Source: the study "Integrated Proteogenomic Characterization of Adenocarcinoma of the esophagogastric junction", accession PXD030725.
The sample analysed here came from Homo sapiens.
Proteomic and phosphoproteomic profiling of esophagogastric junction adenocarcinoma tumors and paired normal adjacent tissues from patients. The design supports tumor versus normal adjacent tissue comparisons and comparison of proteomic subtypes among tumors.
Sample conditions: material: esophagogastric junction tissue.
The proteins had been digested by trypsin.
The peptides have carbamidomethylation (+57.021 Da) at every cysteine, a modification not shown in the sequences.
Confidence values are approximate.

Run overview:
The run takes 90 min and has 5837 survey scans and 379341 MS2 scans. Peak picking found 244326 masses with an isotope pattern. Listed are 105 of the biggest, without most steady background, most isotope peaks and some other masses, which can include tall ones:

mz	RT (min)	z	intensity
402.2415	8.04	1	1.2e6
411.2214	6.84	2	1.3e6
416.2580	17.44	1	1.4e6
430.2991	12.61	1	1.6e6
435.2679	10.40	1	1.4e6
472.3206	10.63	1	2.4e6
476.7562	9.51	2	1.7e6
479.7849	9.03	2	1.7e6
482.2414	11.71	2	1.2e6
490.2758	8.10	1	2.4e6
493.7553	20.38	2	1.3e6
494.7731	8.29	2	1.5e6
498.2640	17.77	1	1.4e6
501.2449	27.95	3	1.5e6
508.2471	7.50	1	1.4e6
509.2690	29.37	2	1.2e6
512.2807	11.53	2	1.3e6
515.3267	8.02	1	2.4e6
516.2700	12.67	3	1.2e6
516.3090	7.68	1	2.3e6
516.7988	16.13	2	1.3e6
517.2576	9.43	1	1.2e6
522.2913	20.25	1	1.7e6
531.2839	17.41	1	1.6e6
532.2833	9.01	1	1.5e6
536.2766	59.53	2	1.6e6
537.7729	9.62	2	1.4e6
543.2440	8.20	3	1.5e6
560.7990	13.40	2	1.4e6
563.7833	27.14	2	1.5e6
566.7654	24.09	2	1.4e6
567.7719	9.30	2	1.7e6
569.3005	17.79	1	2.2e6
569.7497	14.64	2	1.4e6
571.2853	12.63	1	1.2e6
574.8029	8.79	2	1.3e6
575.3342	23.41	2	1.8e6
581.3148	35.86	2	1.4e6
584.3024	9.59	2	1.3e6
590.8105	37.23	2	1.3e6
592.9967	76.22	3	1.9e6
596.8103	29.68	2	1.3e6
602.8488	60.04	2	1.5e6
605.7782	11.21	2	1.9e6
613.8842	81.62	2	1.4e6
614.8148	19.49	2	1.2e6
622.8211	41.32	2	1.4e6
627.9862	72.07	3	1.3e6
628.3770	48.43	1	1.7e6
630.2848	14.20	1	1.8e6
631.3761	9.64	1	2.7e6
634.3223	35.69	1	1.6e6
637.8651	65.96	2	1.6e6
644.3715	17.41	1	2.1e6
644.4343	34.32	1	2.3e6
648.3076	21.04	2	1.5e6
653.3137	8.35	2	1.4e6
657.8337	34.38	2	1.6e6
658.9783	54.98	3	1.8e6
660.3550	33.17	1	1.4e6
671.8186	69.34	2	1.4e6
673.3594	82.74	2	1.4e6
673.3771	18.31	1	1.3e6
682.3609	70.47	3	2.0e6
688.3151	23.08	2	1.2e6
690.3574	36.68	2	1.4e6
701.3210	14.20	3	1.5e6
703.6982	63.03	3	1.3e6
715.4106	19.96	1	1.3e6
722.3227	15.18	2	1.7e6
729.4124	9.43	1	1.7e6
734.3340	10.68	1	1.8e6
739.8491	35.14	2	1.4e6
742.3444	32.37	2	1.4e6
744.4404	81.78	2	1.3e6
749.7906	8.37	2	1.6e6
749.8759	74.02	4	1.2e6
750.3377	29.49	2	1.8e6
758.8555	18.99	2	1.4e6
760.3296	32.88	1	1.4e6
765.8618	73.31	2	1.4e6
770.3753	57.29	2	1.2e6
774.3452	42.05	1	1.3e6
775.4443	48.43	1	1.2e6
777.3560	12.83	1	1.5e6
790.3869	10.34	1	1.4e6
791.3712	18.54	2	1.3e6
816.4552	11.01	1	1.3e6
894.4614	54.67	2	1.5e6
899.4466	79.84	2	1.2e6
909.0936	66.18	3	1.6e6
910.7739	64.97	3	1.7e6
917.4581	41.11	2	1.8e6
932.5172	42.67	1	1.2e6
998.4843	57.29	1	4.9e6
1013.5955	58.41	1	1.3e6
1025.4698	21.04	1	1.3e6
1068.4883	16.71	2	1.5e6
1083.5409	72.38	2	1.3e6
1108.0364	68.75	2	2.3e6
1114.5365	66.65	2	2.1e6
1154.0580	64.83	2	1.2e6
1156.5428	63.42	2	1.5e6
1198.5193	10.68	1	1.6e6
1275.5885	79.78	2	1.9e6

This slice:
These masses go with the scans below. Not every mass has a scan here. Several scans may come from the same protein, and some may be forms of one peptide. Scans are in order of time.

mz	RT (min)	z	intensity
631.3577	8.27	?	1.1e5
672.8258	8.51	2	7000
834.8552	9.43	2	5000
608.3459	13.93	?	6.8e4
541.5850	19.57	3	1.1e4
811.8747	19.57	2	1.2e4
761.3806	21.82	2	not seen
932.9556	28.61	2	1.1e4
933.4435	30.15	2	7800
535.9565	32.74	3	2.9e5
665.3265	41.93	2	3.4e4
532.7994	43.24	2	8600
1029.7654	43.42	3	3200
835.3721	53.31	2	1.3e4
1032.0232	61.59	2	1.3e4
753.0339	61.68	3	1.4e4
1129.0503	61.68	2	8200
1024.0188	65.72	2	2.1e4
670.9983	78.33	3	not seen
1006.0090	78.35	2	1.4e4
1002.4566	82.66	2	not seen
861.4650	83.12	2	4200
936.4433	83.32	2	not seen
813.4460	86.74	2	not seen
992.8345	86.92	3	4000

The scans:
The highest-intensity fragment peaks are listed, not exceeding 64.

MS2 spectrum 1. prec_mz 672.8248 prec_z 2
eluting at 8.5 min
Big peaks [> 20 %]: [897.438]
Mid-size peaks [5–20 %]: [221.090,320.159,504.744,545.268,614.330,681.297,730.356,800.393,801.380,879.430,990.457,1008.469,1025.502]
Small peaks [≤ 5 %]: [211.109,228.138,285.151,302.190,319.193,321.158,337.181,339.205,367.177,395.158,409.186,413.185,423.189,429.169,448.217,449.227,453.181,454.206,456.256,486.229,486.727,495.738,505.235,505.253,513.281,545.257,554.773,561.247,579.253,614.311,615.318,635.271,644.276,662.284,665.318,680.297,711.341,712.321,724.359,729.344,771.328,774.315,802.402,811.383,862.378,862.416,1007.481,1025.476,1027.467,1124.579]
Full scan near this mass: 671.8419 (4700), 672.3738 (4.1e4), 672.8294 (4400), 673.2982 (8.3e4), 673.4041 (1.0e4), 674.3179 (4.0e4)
ID: GYVQPADTGHTAK 0.99
Source protein: Supervillin (SVIL, O95425)
Peak assignments: 221.09: b2; 319.19: y3; 320.16: b3; 448.22: b4; 449.23: y9++; 456.26: y4; 504.74: y10-NH3++; 513.28: y5; 545.27: b5; 579.25: int. PADTGH; 614.33: y6; 711.34: y7-H2O; 712.32: y7-NH3; 729.34: y7; 800.39: y8; 879.43: y9-H2O; 897.44: y9; 1007.48: y10-H2O; 1008.47: b10-H2O; 1025.50: y10; 1124.58: y11

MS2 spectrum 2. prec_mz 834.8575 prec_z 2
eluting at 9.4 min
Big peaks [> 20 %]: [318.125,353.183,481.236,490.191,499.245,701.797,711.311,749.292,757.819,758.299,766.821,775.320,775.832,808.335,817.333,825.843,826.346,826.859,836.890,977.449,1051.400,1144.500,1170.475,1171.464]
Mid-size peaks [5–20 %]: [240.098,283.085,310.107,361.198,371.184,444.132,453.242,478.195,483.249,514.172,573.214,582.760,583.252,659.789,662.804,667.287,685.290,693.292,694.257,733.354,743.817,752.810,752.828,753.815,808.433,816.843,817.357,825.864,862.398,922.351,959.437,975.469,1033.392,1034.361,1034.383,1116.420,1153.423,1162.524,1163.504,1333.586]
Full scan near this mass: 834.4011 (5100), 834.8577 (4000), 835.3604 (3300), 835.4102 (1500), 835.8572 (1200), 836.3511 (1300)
ID: EQLQPHENGEGNSET 0.90
Source protein: Integrin alpha-V (ITGAV, P06756)
Peak assignments: 240.10: b2-H2O; 318.13: y3-H2O; 353.18: b3-H2O; 371.18: b3; 481.24: b4-H2O; 499.25: b4; 667.29: b12++; 701.80: b13-H2O++; 733.35: b6; 766.82: b14-NH3++; 775.32: b14++; 825.84: prec-H2O++; 826.35: prec-NH3++; 862.40: b7; 959.44: b8-NH3; 1144.50: b10-H2O; 1153.42: y11-NH3; 1162.52: b10; 1170.48: y11; 1333.59: b12

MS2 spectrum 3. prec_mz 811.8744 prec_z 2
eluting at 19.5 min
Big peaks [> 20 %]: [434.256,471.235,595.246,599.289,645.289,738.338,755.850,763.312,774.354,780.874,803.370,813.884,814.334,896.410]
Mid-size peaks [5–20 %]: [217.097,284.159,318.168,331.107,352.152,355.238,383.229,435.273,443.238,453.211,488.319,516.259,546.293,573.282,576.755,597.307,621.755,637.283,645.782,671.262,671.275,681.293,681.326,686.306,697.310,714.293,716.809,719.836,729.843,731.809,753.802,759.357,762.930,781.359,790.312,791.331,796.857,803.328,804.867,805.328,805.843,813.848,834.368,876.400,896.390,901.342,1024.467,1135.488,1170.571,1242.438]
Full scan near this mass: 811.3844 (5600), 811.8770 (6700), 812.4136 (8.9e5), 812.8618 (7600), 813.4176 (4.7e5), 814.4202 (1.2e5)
ID: FSVHQQSEMDTSVK 0.99
Source protein: Integrin alpha-V (ITGAV, P06756)
Peak assignments: 217.10: b2-H2O; 434.26: y4; 443.24: a4; 471.24: b4; 576.76: y10++; 595.25: b10++; 599.29: b5; 645.29: y11++; 645.78: b11++; 686.31: y12-NH3++; 729.84: y13-NH3++; 738.34: y13++; 803.37: prec-NH3++; 896.41: y8; 1024.47: y9; 1135.49: y10-NH3

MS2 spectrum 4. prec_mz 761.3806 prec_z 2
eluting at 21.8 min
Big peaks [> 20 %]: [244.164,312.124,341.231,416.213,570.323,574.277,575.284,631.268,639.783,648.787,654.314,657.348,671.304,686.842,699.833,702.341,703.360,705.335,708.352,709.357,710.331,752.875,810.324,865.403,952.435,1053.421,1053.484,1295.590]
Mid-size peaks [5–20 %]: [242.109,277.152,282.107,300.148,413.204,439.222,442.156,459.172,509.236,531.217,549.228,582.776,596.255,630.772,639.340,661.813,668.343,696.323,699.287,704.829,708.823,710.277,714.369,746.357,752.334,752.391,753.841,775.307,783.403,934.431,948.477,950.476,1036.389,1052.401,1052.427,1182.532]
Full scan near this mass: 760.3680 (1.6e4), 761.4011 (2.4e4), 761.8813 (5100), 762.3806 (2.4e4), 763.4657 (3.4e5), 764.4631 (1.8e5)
ID: LLGGQTSYQSAGDPK 0.99
Source protein: Supervillin (SVIL, O95425)
Peak assignments: 244.16: y2; 416.21: y4; 570.32: b6; 574.28: y6; 639.34: b7-H2O; 639.78: y13-NH3++; 696.32: y14-NH3++; 702.34: y7; 865.40: y8; 934.43: y9-H2O; 948.48: b9; 952.44: y9; 1053.48: y10; 1295.59: y13

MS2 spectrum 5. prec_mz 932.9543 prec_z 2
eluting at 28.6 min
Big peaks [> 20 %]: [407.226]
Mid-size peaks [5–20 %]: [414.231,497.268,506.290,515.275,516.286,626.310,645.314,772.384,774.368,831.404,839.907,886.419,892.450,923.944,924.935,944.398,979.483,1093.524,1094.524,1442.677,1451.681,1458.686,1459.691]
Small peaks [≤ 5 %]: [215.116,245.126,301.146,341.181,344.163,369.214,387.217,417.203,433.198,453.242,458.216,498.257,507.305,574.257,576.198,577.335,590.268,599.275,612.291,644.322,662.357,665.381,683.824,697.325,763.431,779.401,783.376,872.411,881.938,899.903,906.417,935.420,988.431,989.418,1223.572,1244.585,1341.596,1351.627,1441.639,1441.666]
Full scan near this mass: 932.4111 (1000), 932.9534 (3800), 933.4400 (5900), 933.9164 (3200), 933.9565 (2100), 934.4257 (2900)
ID: SVNLTEQNSNNSAVPYK 0.99
Source protein: Supervillin (SVIL, O95425)
Peak assignments: 301.15: b3; 407.23: y3; 414.23: b4; 497.27: b5-H2O; 498.26: b5-NH3; 506.29: y4; 515.28: b5; 577.34: y5; 626.31: b6-H2O; 644.32: b6; 772.38: b7; 774.37: y14-NH3++; 831.40: y15-NH3++; 839.91: y15++; 886.42: b8; 892.45: y8; 923.94: prec-H2O++; 979.48: y9; 1093.52: y10; 1341.60: b13-H2O; 1441.67: b14-NH3; 1451.68: y13; 1458.69: b14; 1459.69: b14 M+1

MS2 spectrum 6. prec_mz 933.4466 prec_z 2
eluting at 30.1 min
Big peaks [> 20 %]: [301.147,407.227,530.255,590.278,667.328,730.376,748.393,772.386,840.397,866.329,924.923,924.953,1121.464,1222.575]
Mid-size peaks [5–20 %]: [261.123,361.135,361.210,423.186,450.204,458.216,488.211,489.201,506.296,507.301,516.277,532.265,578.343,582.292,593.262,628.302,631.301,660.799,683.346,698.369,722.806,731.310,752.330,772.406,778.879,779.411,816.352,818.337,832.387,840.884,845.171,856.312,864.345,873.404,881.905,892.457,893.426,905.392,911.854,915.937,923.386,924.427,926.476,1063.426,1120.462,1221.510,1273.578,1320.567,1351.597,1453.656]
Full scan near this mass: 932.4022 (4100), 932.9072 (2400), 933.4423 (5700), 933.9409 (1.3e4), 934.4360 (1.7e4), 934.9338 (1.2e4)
ID: SVNLTEQNSN[+0.9840]NSAVPYK 0.40 or SVNLTEQNSNN[+0.9840]SAVPYK 0.35 or SVNLTEQN[+0.9840]SNNSAVPYK 0.15
Positional isomers that this scan does not fully resolve.
Source protein: Supervillin (SVIL, O95425)
Peak assignments for the leading candidate: 301.15: b3; 407.23: y3; 506.30: y4; 772.39: b7; 840.40: y15++; 893.43: y8; 924.43: prec-H2O++; 924.92: prec-NH3++; 1222.58: y11; 1351.60: y12

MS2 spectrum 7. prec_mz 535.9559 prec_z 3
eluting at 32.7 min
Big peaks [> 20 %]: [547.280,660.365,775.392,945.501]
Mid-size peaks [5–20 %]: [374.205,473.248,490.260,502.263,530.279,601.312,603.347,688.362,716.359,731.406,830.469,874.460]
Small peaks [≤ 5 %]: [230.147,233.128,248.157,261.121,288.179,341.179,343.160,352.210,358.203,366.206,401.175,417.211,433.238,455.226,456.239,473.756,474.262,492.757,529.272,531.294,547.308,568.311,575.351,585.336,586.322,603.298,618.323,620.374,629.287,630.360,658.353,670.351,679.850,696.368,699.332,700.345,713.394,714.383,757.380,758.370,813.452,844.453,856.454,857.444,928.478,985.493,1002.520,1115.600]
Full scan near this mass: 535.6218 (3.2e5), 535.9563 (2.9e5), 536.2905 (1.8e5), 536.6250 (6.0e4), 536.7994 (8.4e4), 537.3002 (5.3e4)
ID: TKPYIQVDIGGGQTK picked at isotope +1 0.90
Source protein: Endoplasmic reticulum chaperone BiP (HSPA5, P11021)
Peak assignments: 230.15: b2; 233.13: int. PY-CO; 248.16: y2; 261.12: int. PY; 343.16: int. QVD; 358.20: y3-H2O; 366.21: b6++; 374.21: int. PYI; 433.24: y4; 473.25: b8++; 490.26: b4; 492.76: y10-H2O++; 502.26: int. PYIQ; 529.27: y6-H2O; 530.28: y6-H2O M+1; 547.28: y6; 575.35: a5; 585.34: b5-H2O; 586.32: b5-NH3; 603.35: b5; 660.37: y7; 670.35: b13-H2O++; 679.85: y13-NH3++; 688.36: y13++; 713.39: b6-H2O; 714.38: b6-NH3; 716.36: int. PYIQVD; 731.41: b6; 757.38: y8-H2O; 758.37: y8-NH3; 775.39: y8; 813.45: b7-NH3; 830.47: b7; 856.45: y9-H2O; 874.46: y9; 928.48: b8-NH3; 945.50: b8; 985.49: y10-NH3; 1002.52: y10; 1115.60: b10

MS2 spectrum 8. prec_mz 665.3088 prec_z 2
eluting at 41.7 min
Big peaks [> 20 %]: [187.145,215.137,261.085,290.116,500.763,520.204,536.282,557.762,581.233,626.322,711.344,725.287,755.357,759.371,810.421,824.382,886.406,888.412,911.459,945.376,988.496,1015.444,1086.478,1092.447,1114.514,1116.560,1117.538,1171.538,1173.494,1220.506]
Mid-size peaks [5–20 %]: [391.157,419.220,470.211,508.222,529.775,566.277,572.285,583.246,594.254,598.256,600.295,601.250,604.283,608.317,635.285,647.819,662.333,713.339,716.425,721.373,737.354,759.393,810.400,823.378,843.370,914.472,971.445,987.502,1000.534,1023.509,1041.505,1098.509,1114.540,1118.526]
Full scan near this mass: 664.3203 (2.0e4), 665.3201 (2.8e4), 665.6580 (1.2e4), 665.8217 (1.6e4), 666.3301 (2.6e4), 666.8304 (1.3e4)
ID: SAMETVLQYCK 0.99
Source protein: Supervillin (SVIL, O95425)
Peak assignments: 290.12: b3; 520.20: b5; 581.23: y4-NH3; 598.26: y4; 711.34: y5; 810.42: y6; 911.46: y7; 1171.54: y9

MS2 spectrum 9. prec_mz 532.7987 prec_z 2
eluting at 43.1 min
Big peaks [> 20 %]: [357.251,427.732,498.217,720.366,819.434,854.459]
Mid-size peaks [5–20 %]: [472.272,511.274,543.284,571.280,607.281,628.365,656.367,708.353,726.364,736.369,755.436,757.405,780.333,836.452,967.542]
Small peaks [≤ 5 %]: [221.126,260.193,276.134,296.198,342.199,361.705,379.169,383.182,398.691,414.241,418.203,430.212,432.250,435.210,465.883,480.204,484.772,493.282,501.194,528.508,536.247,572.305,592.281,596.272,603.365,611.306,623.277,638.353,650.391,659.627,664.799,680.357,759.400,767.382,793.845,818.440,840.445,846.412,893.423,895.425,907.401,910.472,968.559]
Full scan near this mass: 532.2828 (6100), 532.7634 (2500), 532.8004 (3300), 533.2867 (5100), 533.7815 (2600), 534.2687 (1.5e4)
ID: PLPEGVDPLK 0.99
Source protein: Supervillin (SVIL, O95425)
Peak assignments: 260.19: y2; 357.25: y3; 427.73: y8++; 472.27: y4; 498.22: int. PEGVD; 628.37: y6; 680.36: a7; 708.35: b7; 757.41: y7; 836.45: y8-H2O; 854.46: y8; 967.54: y9

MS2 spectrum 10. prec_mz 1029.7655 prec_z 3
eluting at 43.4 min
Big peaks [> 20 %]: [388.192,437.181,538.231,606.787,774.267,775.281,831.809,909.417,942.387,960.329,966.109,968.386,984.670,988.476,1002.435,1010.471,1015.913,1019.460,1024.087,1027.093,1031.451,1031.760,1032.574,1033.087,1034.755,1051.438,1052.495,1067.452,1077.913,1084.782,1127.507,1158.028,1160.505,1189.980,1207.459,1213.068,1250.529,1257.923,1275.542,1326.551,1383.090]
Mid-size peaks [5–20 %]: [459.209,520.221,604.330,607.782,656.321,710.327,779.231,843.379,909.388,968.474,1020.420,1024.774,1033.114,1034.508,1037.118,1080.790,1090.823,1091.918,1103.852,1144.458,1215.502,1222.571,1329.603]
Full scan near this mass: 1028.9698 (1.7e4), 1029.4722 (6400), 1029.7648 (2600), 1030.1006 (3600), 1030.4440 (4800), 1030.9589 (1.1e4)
ID: AEEEEGEGEGEEKEEDVCFTEALEQSK 0.90
Source protein: Supervillin (SVIL, O95425)
Peak assignments: 604.33: y5; 606.79: y10++; 656.32: y11++; 774.27: b7; 960.33: b9; 1024.09: prec-NH3+++; 1034.51: y9-H2O; 1091.92: b19++; 1250.53: y22++

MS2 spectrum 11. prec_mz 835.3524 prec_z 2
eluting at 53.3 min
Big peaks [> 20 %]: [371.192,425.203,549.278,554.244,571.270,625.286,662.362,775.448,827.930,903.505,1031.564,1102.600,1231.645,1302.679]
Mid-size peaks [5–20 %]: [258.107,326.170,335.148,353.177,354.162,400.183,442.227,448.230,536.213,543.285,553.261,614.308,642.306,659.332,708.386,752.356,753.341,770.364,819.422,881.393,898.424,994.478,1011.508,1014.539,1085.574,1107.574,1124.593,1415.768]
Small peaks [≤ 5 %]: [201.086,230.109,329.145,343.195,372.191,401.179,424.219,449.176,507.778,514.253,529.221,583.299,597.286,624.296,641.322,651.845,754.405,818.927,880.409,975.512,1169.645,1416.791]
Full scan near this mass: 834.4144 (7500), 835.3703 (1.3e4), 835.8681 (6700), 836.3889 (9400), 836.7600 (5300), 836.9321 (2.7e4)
ID: unassigned

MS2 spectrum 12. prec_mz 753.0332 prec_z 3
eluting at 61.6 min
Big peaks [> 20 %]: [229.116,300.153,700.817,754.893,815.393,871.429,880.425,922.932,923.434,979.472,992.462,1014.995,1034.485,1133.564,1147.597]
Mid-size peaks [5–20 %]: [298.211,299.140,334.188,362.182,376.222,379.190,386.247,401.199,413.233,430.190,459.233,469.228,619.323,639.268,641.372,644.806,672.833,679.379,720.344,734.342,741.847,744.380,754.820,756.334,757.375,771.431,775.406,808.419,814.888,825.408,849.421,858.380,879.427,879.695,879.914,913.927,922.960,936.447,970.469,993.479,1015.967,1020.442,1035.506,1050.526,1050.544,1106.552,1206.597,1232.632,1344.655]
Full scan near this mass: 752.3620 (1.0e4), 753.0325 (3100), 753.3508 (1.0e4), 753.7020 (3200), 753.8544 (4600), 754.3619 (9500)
ID: DLALSEGDIHTLGCGVAQCLK 0.90
Source protein: Integrin alpha-V (ITGAV, P06756)
Peak assignments: 229.12: b2; 298.21: int. LAL; 300.15: b3; 401.20: int. ALSE; 413.23: b4; 619.32: y5; 741.85: b14++; 775.41: y7; 814.89: y15++; 879.43: y16++; 913.93: y17-H2O++; 922.93: y17++; 923.43: y17++ M+1; 970.47: y18-H2O++; 979.47: y18++; 992.46: y9; 1015.00: y19++; 1206.60: y11

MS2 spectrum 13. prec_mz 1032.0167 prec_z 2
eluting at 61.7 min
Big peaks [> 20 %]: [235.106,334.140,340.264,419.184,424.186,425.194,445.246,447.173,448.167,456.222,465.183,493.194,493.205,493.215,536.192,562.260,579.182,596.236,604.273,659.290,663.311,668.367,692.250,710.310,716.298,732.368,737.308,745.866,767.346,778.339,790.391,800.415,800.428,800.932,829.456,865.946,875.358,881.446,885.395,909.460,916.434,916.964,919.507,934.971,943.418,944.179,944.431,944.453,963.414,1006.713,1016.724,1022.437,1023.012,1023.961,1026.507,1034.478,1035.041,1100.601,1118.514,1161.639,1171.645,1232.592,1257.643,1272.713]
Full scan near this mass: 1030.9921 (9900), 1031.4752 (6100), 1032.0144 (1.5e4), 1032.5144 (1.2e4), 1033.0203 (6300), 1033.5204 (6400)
ID: M[+15.9949]VSMPQTTAGTILDGVNVGR 0.50 or MVSM[+15.9949]PQTTAGTILDGVNVGR 0.40
Positional isomers that this scan does not fully resolve.
Source protein: Supervillin (SVIL, O95425)
Peak assignments for the leading candidate: 334.14: b3; 445.25: y4; 447.17: b4-H2O; 465.18: b4; 829.46: y8; 875.36: b8-NH3; 963.41: b9; 1023.01: prec-H2O++; 1100.60: y11; 1171.65: y12; 1272.71: y13

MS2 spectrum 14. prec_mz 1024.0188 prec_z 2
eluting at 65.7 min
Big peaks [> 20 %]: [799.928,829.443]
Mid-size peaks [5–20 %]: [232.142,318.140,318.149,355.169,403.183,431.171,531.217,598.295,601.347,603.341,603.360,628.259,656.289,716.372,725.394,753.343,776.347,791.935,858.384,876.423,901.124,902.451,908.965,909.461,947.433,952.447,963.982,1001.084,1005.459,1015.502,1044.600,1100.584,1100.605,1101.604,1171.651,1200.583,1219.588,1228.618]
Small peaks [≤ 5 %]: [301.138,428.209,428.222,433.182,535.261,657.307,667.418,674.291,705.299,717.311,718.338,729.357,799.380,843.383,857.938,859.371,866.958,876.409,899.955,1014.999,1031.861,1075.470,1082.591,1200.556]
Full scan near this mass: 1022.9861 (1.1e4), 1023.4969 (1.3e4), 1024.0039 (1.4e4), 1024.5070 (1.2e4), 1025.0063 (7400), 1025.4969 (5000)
ID: MVSMPQTTAGTILDGVNVGR 0.99
Source protein: Supervillin (SVIL, O95425)
Peak assignments: 232.14: y2; 318.15: b3; 428.22: y4-NH3; 431.17: b4-H2O; 601.35: y6; 656.29: b6-H2O; 674.29: b6; 716.37: y7; 799.93: y16++; 829.44: y8; 858.38: b8-H2O; 859.37: b8-NH3; 876.41: b8; 899.96: y18-H2O++; 908.97: y18++; 947.43: b9; 1015.00: prec-H2O++; 1015.50: prec-NH3++; 1082.59: y11-H2O; 1100.61: y11; 1171.65: y12; 1200.58: b12-H2O

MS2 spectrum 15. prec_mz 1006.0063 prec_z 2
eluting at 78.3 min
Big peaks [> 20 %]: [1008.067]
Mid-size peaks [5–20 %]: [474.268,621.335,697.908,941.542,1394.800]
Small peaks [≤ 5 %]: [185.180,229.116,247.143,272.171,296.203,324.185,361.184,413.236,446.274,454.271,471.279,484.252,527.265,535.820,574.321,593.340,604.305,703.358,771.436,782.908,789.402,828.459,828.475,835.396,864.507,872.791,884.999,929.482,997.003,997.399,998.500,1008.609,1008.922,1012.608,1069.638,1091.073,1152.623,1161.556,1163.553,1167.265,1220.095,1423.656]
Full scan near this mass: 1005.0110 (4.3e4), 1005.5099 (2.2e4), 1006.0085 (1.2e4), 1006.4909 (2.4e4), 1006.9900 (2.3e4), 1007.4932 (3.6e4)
ID: EVLVFDFGSEVYVWHGK 0.90
Source protein: Supervillin (SVIL, O95425)
Peak assignments: 229.12: b2; 324.19: b3-H2O; 527.27: y4; 703.36: b6; 789.40: y6; 835.40: y14++; 1161.56: y10; 1423.66: y12

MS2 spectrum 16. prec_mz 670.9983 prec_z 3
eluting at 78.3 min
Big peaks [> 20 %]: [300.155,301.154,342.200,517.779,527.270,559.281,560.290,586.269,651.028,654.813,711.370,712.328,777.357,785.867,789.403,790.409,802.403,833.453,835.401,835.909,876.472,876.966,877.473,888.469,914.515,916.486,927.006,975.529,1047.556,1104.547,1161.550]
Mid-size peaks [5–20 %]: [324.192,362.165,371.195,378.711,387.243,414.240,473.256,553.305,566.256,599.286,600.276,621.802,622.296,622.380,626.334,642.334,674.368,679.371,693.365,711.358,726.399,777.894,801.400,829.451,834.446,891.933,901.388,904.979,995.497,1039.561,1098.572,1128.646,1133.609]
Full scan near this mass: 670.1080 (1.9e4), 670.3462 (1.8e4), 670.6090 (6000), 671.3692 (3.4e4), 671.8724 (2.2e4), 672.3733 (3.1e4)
Same neutral mass as scan 15, at another charge and at about the same time. The peaks in common include scan 15's y4, y6, y10 and y14++.
ID: EVLVFDFGSEVYVWHGK 0.99
Source protein: Supervillin (SVIL, O95425)
Peak assignments: 324.19: b3-H2O; 342.20: b3; 527.27: y4; 626.33: y5; 654.81: y11++; 712.33: y12++; 777.36: y13-NH3++; 785.87: y13++; 789.40: y6; 835.40: y14++; 835.91: y14++ M+1; 888.47: y7; 891.93: y15++; 1104.55: y9; 1161.55: y10

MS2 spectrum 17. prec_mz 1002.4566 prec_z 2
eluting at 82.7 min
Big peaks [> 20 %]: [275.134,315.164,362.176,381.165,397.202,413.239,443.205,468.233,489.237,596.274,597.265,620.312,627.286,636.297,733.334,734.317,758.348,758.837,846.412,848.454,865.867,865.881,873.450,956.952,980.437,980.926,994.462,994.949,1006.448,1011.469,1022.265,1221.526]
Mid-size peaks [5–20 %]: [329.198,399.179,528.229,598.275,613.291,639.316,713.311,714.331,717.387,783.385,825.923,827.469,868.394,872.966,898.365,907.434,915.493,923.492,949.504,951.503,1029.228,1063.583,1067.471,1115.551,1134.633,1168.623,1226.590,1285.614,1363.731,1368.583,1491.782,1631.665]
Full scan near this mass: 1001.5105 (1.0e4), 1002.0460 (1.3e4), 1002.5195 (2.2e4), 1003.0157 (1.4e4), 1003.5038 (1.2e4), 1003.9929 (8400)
ID: [+26.0157]-TFVDFFSQCLHEEYR 0.90
Source protein: Very-long-chain 3-oxoacyl-CoA reductase (HSD17B12, Q53GQ0)
Peak assignments: 275.13: b2; 362.18: int. FVD; 489.24: b4; 596.27: y4; 636.30: b5; 733.33: y5; 758.35: y11++; 783.39: b6; 846.41: y6; 980.44: b8-H2O; 1006.45: y7; 1221.53: y9; 1368.58: y10

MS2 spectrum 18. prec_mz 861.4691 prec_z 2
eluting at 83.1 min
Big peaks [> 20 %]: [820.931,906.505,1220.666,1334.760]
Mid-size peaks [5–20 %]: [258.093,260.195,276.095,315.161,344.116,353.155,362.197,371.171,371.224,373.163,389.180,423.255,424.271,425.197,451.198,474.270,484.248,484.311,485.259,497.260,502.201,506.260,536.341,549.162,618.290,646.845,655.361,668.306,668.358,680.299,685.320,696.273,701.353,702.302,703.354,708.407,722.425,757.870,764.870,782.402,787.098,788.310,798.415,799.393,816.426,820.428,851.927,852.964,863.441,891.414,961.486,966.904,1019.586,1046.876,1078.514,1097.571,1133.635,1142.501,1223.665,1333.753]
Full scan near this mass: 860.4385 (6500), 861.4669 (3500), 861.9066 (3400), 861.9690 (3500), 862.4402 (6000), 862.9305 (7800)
ID: MGSIISNLPSWIYLK 0.99
Source protein: Very-long-chain 3-oxoacyl-CoA reductase (HSD17B12, Q53GQ0)
Peak assignments: 258.09: b3-H2O; 260.20: y2; 371.17: b4-H2O; 389.18: b4; 423.26: y3; 536.34: y4; 685.32: b7-H2O; 703.35: b7; 722.43: y5; 798.42: b8-H2O; 799.39: b8-NH3; 816.43: b8; 852.96: prec-NH3++; 906.51: y7; 1019.59: y8; 1133.64: y9; 1220.67: y10; 1333.75: y11; 1334.76: y11 M+1

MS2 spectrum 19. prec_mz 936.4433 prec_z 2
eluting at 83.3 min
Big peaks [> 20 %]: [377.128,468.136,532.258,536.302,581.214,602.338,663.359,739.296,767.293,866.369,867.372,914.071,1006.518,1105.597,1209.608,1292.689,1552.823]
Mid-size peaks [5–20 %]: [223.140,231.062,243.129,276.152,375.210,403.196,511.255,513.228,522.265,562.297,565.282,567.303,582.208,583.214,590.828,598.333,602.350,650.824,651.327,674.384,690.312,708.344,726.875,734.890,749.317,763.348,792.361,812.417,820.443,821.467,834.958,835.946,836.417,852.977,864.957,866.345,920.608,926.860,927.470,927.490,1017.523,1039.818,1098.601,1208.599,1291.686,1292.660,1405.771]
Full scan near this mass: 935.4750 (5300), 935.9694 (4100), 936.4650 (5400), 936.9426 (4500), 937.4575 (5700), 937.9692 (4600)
ID: CCFLWVGEFANVIEK 0.99
Source protein: Supervillin (SVIL, O95425)
Peak assignments: 276.15: y2; 468.14: b3; 581.21: b4; 602.35: y5; 767.29: b5; 820.44: y7; 866.37: b6; 867.37: b6 M+1; 1006.52: y9; 1105.60: y10; 1291.69: y11; 1292.69: y11 M+1

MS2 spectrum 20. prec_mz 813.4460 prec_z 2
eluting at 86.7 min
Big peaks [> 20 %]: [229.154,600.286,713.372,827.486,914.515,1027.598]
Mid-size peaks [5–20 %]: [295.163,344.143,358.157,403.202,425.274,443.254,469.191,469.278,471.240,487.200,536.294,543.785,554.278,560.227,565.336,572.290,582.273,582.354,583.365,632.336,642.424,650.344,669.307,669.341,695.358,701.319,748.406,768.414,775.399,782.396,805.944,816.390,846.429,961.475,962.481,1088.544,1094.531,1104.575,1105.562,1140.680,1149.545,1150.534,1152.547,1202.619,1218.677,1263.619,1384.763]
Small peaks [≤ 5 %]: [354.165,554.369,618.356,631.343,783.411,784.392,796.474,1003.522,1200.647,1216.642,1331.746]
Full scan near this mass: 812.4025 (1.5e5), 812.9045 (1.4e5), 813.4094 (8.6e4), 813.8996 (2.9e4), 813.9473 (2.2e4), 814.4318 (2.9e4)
ID: GAILNISSGSGMLPVPL 0.80 or something else 0.20
Source protein: Very-long-chain 3-oxoacyl-CoA reductase (HSD17B12, Q53GQ0), if the peptide is right
Peak assignments: 229.15: y2; 425.27: y4; 469.28: b5; 554.37: a6; 565.34: b6-NH3; 582.35: b6; 1088.54: b12; 1384.76: y14

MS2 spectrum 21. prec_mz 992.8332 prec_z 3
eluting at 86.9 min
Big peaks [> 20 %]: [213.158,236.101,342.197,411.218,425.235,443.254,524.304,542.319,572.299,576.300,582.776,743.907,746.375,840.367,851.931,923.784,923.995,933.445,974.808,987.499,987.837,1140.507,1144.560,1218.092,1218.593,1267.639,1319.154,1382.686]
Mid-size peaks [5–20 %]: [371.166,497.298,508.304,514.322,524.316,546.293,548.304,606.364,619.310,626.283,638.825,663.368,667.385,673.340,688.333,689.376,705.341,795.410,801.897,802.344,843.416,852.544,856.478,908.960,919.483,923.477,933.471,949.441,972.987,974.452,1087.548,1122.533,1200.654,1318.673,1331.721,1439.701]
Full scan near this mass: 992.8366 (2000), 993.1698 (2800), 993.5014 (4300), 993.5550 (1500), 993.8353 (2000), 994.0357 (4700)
ID: VLETVFDEVIMVDVLDSGDSAHLTLMK 0.90
Source protein: Glycogenin-1 (GYG1, P46976)
Peak assignments: 213.16: b2; 342.20: b3; 425.24: b4-H2O; 443.25: b4; 514.32: a5; 524.30: b5-H2O; 542.32: b5; 689.38: b6; 933.45: b8; 972.99: y18++; 1144.56: y21++; 1218.09: y22++; 1267.64: y23++; 1382.69: y25++

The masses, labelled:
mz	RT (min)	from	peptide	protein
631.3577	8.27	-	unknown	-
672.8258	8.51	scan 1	GYVQPADTGHTAK	SVIL
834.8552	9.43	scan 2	EQLQPHENGEGNSET	ITGAV
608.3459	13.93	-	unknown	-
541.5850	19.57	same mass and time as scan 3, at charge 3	FSVHQQSEMDTSVK	ITGAV
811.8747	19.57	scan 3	FSVHQQSEMDTSVK	ITGAV
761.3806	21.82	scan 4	LLGGQTSYQSAGDPK	SVIL
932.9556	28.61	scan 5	SVNLTEQNSNNSAVPYK	SVIL
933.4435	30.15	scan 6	SVNLTEQNSN[+0.9840]NSAVPYK (site uncertain)	SVIL
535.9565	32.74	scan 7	TKPYIQVDIGGGQTK picked at isotope +1	HSPA5
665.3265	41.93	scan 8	SAMETVLQYCK	SVIL
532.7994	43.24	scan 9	PLPEGVDPLK	SVIL
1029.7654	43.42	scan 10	AEEEEGEGEGEEKEEDVCFTEALEQSK	SVIL
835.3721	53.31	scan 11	unknown	-
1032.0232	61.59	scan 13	M[+15.9949]VSMPQTTAGTILDGVNVGR (site uncertain)	SVIL
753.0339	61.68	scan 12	DLALSEGDIHTLGCGVAQCLK	ITGAV
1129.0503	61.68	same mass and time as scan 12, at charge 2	DLALSEGDIHTLGCGVAQCLK	ITGAV
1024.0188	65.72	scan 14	MVSMPQTTAGTILDGVNVGR	SVIL
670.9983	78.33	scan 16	EVLVFDFGSEVYVWHGK	SVIL
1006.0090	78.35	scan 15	EVLVFDFGSEVYVWHGK	SVIL
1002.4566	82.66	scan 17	[+26.0157]-TFVDFFSQCLHEEYR	HSD17B12
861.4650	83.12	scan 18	MGSIISNLPSWIYLK	HSD17B12
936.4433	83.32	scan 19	CCFLWVGEFANVIEK	SVIL
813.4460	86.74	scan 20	GAILNISSGSGMLPVPL (uncertain)	HSD17B12, if the peptide is right
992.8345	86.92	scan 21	VLETVFDEVIMVDVLDSGDSAHLTLMK	GYG1

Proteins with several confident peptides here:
- Scans 1, 4, 5, 6, 8, 9, 10, 13, 14, 15, 16 and 19: 9 peptides of Supervillin (SVIL, O95425). These scans cover residues 366-378, 427-453, 1425-1441, 1479-1493, 1536-1550, 1593-1609, 1715-1734, 2082-2092 and 2166-2175 of its 2214 residues.
- Scans 2, 3 and 12: 3 peptides of Integrin alpha-V (ITGAV, P06756). These scans cover residues 729-742, 891-911 and 1034-1048 of its 1048 residues.
- Scans 17 and 18: 2 peptides of Very-long-chain 3-oxoacyl-CoA reductase (HSD17B12, Q53GQ0). These scans cover residues 207-221 and 278-292 of its 312 residues. Scan 20 may belong here too.